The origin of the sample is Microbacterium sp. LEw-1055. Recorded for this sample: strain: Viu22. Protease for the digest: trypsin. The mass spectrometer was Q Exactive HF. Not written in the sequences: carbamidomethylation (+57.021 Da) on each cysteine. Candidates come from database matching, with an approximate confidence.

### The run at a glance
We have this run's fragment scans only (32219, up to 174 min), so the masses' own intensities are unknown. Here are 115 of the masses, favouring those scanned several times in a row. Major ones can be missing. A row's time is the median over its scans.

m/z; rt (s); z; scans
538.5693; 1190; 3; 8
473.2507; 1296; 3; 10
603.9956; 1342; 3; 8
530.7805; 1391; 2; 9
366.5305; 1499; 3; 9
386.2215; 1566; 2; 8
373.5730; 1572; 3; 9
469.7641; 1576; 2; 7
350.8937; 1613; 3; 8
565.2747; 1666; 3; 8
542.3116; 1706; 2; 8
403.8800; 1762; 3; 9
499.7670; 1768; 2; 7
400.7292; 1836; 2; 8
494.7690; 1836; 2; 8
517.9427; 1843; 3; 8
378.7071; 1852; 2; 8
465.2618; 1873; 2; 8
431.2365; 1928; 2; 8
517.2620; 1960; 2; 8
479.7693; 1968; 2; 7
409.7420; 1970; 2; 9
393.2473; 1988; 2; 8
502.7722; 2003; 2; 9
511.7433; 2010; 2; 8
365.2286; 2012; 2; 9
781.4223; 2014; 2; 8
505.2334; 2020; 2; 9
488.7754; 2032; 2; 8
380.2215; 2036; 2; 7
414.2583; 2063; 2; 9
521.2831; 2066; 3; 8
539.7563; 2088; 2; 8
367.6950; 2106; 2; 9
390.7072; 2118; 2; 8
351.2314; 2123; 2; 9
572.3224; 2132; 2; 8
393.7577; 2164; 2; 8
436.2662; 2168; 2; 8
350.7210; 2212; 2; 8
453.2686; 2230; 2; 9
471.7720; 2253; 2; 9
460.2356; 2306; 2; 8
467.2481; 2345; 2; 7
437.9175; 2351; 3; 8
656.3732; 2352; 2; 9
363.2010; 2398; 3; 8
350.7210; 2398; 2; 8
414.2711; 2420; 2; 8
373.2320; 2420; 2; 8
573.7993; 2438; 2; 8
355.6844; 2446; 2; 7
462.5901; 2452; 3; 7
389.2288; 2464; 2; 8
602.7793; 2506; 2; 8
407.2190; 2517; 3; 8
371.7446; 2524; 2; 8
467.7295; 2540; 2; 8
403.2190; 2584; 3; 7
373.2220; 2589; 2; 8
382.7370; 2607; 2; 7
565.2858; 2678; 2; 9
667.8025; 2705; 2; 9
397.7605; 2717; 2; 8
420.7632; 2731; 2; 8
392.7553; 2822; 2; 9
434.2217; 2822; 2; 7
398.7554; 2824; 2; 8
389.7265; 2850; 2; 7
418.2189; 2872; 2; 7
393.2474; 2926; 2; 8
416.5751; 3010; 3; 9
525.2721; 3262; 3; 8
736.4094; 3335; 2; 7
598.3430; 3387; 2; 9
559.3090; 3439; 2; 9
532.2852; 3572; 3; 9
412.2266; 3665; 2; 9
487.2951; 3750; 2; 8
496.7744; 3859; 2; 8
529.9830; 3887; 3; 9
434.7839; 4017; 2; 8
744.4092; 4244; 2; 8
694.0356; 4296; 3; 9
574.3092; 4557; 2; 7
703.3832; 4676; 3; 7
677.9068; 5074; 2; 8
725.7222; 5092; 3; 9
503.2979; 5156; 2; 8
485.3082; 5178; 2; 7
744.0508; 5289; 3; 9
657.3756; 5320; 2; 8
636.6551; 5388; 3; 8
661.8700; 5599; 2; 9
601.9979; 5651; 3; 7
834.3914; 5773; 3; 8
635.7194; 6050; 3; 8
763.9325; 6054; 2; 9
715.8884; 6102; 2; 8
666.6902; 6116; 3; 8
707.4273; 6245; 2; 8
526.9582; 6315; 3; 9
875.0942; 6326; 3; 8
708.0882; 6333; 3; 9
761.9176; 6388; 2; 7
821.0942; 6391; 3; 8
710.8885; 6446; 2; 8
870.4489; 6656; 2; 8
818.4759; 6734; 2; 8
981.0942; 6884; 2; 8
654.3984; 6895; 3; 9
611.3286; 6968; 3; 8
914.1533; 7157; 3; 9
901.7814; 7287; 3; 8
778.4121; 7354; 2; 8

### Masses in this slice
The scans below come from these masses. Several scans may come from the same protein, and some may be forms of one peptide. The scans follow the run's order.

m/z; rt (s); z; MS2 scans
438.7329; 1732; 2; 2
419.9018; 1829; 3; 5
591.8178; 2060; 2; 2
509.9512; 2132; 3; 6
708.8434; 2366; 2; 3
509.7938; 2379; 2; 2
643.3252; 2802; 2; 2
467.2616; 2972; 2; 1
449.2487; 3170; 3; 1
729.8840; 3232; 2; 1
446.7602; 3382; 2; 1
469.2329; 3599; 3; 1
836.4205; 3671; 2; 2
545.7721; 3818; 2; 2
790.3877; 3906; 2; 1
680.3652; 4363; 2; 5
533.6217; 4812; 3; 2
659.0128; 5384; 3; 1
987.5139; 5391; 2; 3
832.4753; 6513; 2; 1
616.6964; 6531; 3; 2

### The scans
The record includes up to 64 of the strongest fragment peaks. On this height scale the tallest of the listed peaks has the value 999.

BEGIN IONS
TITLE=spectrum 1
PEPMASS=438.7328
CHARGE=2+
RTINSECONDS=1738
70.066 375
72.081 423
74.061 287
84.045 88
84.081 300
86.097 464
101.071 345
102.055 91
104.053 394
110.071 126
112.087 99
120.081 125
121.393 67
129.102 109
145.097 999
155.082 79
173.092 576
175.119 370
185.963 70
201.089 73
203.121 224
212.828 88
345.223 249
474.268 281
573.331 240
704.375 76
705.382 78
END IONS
Assignments: V immonium (72.081) | a1+ (74.061) | E-H2O immonium (84.045) | E immonium (102.055) | M immonium (104.053) | R-NH3 immonium (112.087) | a2+ (145.097) | b2-H2O+ (155.082) | b2+ (173.092) | y1+ (175.119) | internal EA (201.089) | y3+ (345.223) | y4+ (474.268) | y5+ (573.331) | y6+ (704.375)
Proposed peptide: TAMVEAVR (high)

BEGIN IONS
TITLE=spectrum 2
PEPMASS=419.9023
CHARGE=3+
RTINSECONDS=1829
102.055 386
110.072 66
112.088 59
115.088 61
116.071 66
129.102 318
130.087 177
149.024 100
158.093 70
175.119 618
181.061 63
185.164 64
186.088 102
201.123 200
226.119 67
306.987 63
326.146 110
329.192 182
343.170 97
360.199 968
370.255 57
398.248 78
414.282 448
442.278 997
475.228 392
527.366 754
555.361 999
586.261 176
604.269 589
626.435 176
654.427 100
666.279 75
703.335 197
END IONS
Assignments: E immonium (102.055) | R-NH3 immonium (112.088) | y1-NH3+ (158.093) | y1+ (175.119) | internal GQ (186.088) | b3+ (329.192) | y3-NH3+ (343.170) | y3+ (360.199) | a4+ (414.282) | b4+ (442.278) | y4+ (475.228) | a5+ (527.366) | b5+ (555.361) | y5-H2O+ (586.261) | y5+ (604.269) | a6+ (626.435) | b6+ (654.427) | y6+ (703.335)
Proposed peptide: RATLLVEDGQR (high)

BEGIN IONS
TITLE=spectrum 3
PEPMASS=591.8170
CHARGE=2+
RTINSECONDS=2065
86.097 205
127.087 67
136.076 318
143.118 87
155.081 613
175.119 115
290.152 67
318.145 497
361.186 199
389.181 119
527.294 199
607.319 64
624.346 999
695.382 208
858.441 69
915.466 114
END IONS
Assignments: internal PG-CO (127.087) | Y immonium (136.076) | a2+ (143.118) | internal PG (155.081) | y1+ (175.119) | internal PGY (318.145) | internal APGY (389.181) | y5+ (527.294) | y6-NH3+ (607.319) | y6+ (624.346) | y7+ (695.382) | y8+ (858.441) | y9+ (915.466)
Proposed peptide: VAPGYAPPASPR (high)

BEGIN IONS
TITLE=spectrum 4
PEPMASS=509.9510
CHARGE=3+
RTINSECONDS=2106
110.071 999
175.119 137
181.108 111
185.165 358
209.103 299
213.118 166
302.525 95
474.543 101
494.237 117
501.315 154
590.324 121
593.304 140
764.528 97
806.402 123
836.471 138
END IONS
Assignments: H immonium (110.071) | y1+ (175.119) | a2+ (181.108) | b2+ (209.103) | b5+ (494.237) | y5+ (501.315) | b6+ (593.304) | y8+ (836.471)
Proposed peptide: HADAVVVPTHAAALR (fairly high)

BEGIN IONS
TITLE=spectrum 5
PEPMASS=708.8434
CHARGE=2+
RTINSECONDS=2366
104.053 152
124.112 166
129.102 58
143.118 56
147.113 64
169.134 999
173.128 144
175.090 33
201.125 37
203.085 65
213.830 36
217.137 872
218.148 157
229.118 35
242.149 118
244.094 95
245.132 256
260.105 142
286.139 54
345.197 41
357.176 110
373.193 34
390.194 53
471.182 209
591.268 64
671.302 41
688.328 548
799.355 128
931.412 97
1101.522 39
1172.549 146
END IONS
Assignments: M immonium (104.053) | y1-H2O+ (129.102) | y1+ (147.113) | internal MA-CO (175.090) | y2-NH3+ (201.125) | internal MA (203.085) | a2+ (217.137) | y2+ (218.148) | internal LD (229.118) | internal AGL (242.149) | internal DQ (244.094) | b2+ (245.132) | internal MAG (260.105) | internal GLD (286.139) | a4+ (345.197) | internal LDQ (357.176) | b4+ (373.193) | y4+ (390.194) | internal PSNGD (471.182) | y6+ (591.268) | y7-NH3+ (671.302) | y7+ (688.328) | y8-NH3+ (799.355) | y9+ (931.412) | y11+ (1101.522) | y12+ (1172.549)
Proposed peptide: IMAGLDQPSNGDAK (high)

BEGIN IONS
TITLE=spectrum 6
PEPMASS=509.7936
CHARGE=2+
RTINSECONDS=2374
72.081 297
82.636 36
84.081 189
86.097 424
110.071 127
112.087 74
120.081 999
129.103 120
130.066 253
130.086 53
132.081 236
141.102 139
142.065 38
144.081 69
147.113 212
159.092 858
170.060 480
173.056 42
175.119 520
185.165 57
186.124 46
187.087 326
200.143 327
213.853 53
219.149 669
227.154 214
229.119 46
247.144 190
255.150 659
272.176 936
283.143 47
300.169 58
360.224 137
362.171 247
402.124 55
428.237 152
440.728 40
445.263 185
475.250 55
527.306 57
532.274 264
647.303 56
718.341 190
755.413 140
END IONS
Assignments: V immonium (72.081) | L/I immonium (86.097) | R-NH3 immonium (112.087) | F immonium (120.081) | y1+ (175.119) | a2+ (219.149) | b2+ (247.144) | b3+ (362.171) | y4-NH3+ (428.237) | y4+ (445.263) | b4+ (475.250) | y5-NH3+ (527.306) | y7-NH3+ (755.413)
Proposed peptide: FVDLVGGRR (high)
Likely co-fragmented peptide: WIADGDNVK, 2+, precursor 509.25. Ions: y1+ (147.113) | b2+ (300.169) | y3+ (360.224) | y5+ (532.274) | y6+ (647.303) | y7+ (718.341)

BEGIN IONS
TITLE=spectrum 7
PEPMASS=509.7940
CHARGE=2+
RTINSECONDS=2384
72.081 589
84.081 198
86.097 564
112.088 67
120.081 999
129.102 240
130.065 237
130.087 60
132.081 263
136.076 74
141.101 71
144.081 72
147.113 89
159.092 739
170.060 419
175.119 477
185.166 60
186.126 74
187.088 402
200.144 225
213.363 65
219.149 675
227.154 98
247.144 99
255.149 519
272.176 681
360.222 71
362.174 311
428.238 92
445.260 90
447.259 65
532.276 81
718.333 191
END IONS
Same precursor as scan 6 and at about the same time. Recurring here: that scan's b2+, b3+, y1+ and y4+.
Assignments: V immonium (72.081) | L/I immonium (86.097) | R-NH3 immonium (112.088) | F immonium (120.081) | y1+ (175.119) | a2+ (219.149) | b2+ (247.144) | b3+ (362.174) | y4-NH3+ (428.238) | y4+ (445.260)
Proposed peptide: FVDLVGGRR (fairly high)

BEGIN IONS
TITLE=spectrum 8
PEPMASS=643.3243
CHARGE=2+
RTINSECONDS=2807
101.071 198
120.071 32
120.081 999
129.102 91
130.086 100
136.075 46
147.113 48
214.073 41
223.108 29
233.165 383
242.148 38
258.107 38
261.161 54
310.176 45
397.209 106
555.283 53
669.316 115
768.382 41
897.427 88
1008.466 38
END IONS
Assignments: Q immonium (101.071) | F immonium (120.081) | y1-H2O+ (129.102) | y1-NH3+ (130.086) | Y immonium (136.075) | y1+ (147.113) | a2+ (233.165) | internal LQ (242.148) | internal QE (258.107) | b2+ (261.161) | y2+ (310.176) | y3+ (397.209) | y5+ (555.283) | y6+ (669.316) | y7+ (768.382) | y8+ (897.427) | y9-NH3+ (1008.466)
Proposed peptide: FLQEVNGTSYK (high)

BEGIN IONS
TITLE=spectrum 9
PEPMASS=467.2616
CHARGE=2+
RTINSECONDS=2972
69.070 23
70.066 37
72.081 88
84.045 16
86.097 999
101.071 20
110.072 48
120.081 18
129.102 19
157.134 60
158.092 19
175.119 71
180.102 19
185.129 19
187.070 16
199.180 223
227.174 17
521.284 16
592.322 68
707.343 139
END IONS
Assignments: Q-NH3 immonium (84.045) | L/I immonium (86.097) | Q immonium (101.071) | F immonium (120.081) | y1-NH3+ (158.092) | y1+ (175.119) | internal DA (187.070) | a2+ (199.180) | b2+ (227.174) | y4+ (521.284) | y5+ (592.322) | y6+ (707.343)
Proposed peptide: IIDAAQFR (fairly high); alternatively ILDAAQFR (very low)
These differ only by I and L, which have the same mass.
From: DNA ligase (ligA, A0A2T7VMY4, Microbacterium testaceum)

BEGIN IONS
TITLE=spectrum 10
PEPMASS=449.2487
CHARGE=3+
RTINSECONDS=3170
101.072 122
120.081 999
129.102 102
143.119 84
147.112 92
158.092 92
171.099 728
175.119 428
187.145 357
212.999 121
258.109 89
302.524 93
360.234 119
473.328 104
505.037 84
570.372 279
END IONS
Assignments: a1+ (101.072) | F immonium (120.081) | y1-NH3+ (158.092) | y1+ (175.119) | b2+ (258.109) | y3+ (360.234) | y5+ (570.372)
Proposed peptide: QELAEGFPLGKR picked at isotope +1 (fairly high)

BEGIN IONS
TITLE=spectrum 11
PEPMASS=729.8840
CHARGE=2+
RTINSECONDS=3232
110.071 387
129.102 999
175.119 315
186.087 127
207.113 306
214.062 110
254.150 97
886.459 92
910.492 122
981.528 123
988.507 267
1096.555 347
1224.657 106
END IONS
Assignments: y1+ (175.119) | a2+ (207.113) | y8+ (910.492) | y9+ (981.528) | y10+ (1096.555) | y11+ (1224.657)
Proposed peptide: SFKDASTVLYATR (fairly high)

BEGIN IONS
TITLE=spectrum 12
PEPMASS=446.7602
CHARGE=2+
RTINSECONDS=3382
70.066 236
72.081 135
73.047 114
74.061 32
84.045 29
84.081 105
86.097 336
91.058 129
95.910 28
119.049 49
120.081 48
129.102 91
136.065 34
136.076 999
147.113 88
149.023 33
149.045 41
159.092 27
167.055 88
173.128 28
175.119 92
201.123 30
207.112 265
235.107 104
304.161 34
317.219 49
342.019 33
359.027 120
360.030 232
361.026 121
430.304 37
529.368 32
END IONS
Assignments: V immonium (72.081) | E-H2O immonium (84.045) | K-NH3 immonium (84.081) | L/I immonium (86.097) | y1-H2O+ (129.102) | Y immonium (136.076) | y1+ (147.113) | a2+ (207.112) | b2+ (235.107) | y3+ (317.219) | y4+ (430.304) | y5+ (529.368)
Proposed peptide: YAEVLGLK (high)

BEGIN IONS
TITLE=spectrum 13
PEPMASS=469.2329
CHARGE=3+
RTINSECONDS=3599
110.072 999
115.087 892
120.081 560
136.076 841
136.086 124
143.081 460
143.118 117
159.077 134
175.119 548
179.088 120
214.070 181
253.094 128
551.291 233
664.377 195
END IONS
Assignments: H immonium (110.072) | a2+ (115.087) | F immonium (120.081) | Y immonium (136.076) | b2+ (143.081) | y1+ (175.119) | internal HD (253.094) | y5+ (551.291) | y6+ (664.377)
Proposed peptide: AAEFAHDLAAYAR (medium)

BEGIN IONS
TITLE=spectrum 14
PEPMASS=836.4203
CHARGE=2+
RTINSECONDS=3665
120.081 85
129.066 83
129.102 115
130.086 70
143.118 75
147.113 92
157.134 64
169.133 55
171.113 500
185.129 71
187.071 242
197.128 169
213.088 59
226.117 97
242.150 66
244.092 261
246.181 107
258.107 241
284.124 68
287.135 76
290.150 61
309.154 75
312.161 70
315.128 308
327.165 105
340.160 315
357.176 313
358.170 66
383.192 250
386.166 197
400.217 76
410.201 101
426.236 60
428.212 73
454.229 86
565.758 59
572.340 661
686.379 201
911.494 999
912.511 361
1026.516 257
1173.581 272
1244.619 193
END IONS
Assignments: F immonium (120.081) | internal GA (129.066) | y1-H2O+ (129.102) | y1-NH3+ (130.086) | a2+ (143.118) | y1+ (147.113) | b2+ (171.113) | internal AD (187.071) | internal DP (213.088) | internal PQ (226.117) | b3+ (242.150) | internal GAD (244.092) | y2+ (246.181) | internal ADA (258.107) | internal AAF (290.150) | internal PTQ-H2O (309.154) | internal GADA (315.128) | internal PTQ (327.165) | internal PQN (340.160) | b4+ (357.176) | a5+ (400.217) | b5-H2O+ (410.201) | internal PTQV (426.236) | b5+ (428.212) | y5+ (572.340) | y6+ (686.379) | y8+ (911.494) | y9+ (1026.516) | y10+ (1173.581) | y11+ (1244.619)
Proposed peptide: LGADAAFDPQNPTQVK (high)

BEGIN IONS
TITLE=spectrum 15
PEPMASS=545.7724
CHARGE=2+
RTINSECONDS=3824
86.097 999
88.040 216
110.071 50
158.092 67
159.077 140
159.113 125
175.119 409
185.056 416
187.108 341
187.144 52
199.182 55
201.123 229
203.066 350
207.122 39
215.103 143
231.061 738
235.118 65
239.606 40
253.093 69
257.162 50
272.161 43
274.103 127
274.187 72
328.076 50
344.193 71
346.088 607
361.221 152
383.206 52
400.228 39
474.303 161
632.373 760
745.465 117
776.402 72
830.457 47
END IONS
Assignments: L/I immonium (86.097) | a1+ (88.040) | y1-NH3+ (158.092) | internal SA (159.077) | internal SV-CO (159.113) | y1+ (175.119) | internal SV (187.108) | internal LS (201.123) | a2+ (203.066) | b2+ (231.061) | y2-NH3+ (257.162) | internal LSA (272.161) | y2+ (274.187) | b3-H2O+ (328.076) | y3-NH3+ (344.193) | b3+ (346.088) | y3+ (361.221) | y4+ (474.303) | y6+ (632.373)
Proposed peptide: DDDLSALSVR (high)

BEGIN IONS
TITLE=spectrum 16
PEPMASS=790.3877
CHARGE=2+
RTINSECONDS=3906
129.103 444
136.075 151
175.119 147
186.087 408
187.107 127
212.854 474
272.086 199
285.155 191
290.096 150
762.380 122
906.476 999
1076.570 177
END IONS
Assignments: y1+ (175.119) | b3-H2O+ (272.086) | internal GIGG (285.155) | b3+ (290.096) | y9+ (906.476) | y11+ (1076.570)
Proposed peptide: SSDVDGIGGTQAGFIR (fairly high)

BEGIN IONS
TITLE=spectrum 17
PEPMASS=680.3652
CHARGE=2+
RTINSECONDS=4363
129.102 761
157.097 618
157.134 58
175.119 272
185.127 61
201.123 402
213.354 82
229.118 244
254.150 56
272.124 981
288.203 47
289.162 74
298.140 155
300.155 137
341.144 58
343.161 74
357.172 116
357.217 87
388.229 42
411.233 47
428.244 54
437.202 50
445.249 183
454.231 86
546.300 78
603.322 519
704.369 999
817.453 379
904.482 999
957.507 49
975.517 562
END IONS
Assignments: a2+ (129.102) | b2+ (157.097) | internal LA-CO (157.134) | y1+ (175.119) | internal LA (185.127) | internal SI (201.123) | internal DL (229.118) | b3+ (272.124) | y3+ (289.162) | internal DLA (300.155) | y4+ (388.229) | y5+ (445.249) | y6+ (546.300) | y7+ (603.322) | y8+ (704.369) | y9+ (817.453) | y10+ (904.482) | y11-H2O+ (957.507) | y11+ (975.517)
Proposed peptide: GVDLASITGTGVGGR (high)

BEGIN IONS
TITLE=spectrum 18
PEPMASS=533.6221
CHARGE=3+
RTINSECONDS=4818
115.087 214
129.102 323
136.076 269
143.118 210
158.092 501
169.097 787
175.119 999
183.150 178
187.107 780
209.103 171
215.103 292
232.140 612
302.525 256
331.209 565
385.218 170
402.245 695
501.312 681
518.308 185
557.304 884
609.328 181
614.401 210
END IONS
Assignments: y1-NH3+ (158.092) | y1+ (175.119) | a2+ (187.107) | b2+ (215.103) | y3+ (331.209) | y4-NH3+ (385.218) | y4+ (402.245) | y5+ (501.312) | y6+ (614.401)
Proposed peptide: VDDAGRLEEIVAGVR (fairly high)

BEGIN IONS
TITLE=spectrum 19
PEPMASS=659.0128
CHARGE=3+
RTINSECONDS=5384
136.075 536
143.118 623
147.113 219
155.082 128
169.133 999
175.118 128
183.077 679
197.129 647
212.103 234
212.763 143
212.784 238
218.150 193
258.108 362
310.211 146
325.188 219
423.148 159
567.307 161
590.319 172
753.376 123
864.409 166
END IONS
Assignments: Y immonium (136.075) | y1+ (147.113) | internal PV-CO (169.133) | b2-H2O+ (183.077) | internal PV (197.129) | y2+ (218.150) | b3+ (258.108) | internal IPV (310.211) | internal YSGD (423.148) | b6+ (567.307) | y6+ (590.319) | y7+ (753.376) | y8-NH3+ (864.409)
Proposed peptide: EAGIPVIADGGLQYSGDIAK picked at isotope +1 (fairly high)

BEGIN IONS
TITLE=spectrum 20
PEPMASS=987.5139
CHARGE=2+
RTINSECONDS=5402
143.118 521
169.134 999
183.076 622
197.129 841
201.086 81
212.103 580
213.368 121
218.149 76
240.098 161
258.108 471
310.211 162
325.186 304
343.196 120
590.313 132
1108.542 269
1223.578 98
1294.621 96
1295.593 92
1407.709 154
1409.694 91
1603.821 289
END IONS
Assignments: b2-H2O+ (183.076) | b2+ (201.086) | y2+ (218.149) | b3-H2O+ (240.098) | b3+ (258.108) | internal IPV (310.211) | y6+ (590.313) | y11+ (1108.542) | y12+ (1223.578) | y13+ (1294.621) | y14+ (1407.709) | y16+ (1603.821)
Proposed peptide: EAGIPVIADGGLQYSGDIAK (fairly high)

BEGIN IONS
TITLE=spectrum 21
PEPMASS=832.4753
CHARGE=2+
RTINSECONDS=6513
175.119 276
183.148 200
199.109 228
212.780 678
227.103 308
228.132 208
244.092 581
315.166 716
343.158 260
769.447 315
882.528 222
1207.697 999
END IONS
Assignments: y1+ (175.119) | internal PE (227.103) | b3+ (244.092) | a4+ (315.166) | b4+ (343.158) | y7+ (769.447) | y8+ (882.528) | y11+ (1207.697)
Proposed peptide: AGDVIPEVLGPVVELR picked at isotope +1 (fairly high)
From: DNA ligase (ligA, A0A2T7VMY4, Microbacterium testaceum)

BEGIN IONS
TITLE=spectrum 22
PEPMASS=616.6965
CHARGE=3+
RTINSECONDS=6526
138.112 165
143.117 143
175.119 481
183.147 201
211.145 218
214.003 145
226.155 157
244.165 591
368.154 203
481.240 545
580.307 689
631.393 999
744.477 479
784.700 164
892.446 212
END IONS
Assignments: y1+ (175.119) | internal LP-CO (183.147) | internal LP (211.145) | b3+ (368.154) | b4+ (481.240) | b5+ (580.307) | y5+ (631.393) | y6+ (744.477) | b8+ (892.446)
Proposed peptide: ETHLVPSQLVLPLFVR (fairly high)
From: Delta-aminolevulinic acid dehydratase (MTE01_30890, A0A4Y3QP99, Microbacterium testaceum)

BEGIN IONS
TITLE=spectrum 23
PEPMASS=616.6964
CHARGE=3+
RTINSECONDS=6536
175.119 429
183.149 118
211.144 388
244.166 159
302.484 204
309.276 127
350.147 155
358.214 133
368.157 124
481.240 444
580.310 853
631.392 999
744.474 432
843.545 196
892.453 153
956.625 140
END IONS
Same precursor as scan 22 and at about the same time. The peaks in common include scan 22's b3+, b4+, b5+, b8+, y1+, y5+ and y6+.
Assignments: y1+ (175.119) | internal LP-CO (183.149) | internal LP (211.144) | b3-H2O+ (350.147) | internal PLF (358.214) | b3+ (368.157) | b4+ (481.240) | b5+ (580.310) | y5+ (631.392) | y6+ (744.474) | y7+ (843.545) | b8+ (892.453) | y8+ (956.625)
Proposed peptide: ETHLVPSQLVLPLFVR (high)
From: Delta-aminolevulinic acid dehydratase (MTE01_30890, A0A4Y3QP99, Microbacterium testaceum)

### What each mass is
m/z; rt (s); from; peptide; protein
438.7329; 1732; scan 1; TAMVEAVR; -
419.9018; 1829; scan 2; RATLLVEDGQR; -
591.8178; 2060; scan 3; VAPGYAPPASPR; -
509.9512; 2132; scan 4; HADAVVVPTHAAALR; -
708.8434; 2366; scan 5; IMAGLDQPSNGDAK; -
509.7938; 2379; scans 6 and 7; FVDLVGGRR; -
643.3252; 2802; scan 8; FLQEVNGTSYK; -
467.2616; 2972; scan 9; IIDAAQFR; ligA
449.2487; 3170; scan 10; QELAEGFPLGKR picked at isotope +1; -
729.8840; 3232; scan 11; SFKDASTVLYATR; -
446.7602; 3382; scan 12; YAEVLGLK; -
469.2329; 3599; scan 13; AAEFAHDLAAYAR (uncertain); -
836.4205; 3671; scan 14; LGADAAFDPQNPTQVK; -
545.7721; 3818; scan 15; DDDLSALSVR; -
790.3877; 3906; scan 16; SSDVDGIGGTQAGFIR; -
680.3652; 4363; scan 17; GVDLASITGTGVGGR; -
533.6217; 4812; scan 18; VDDAGRLEEIVAGVR; -
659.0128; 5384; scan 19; EAGIPVIADGGLQYSGDIAK picked at isotope +1; -
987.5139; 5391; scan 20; EAGIPVIADGGLQYSGDIAK; -
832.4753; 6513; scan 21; AGDVIPEVLGPVVELR picked at isotope +1; ligA
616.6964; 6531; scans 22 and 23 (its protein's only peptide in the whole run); ETHLVPSQLVLPLFVR; Delta-aminolevulinic acid dehydratase (A0A4Y3QP99) (rests on one peptide)

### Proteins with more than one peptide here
- Scans 9 and 21: 2 peptides of DNA ligase (ligA, A0A2T7VMY4, Microbacterium testaceum). These scans cover residues 429-444 and 774-781 of its 806 residues.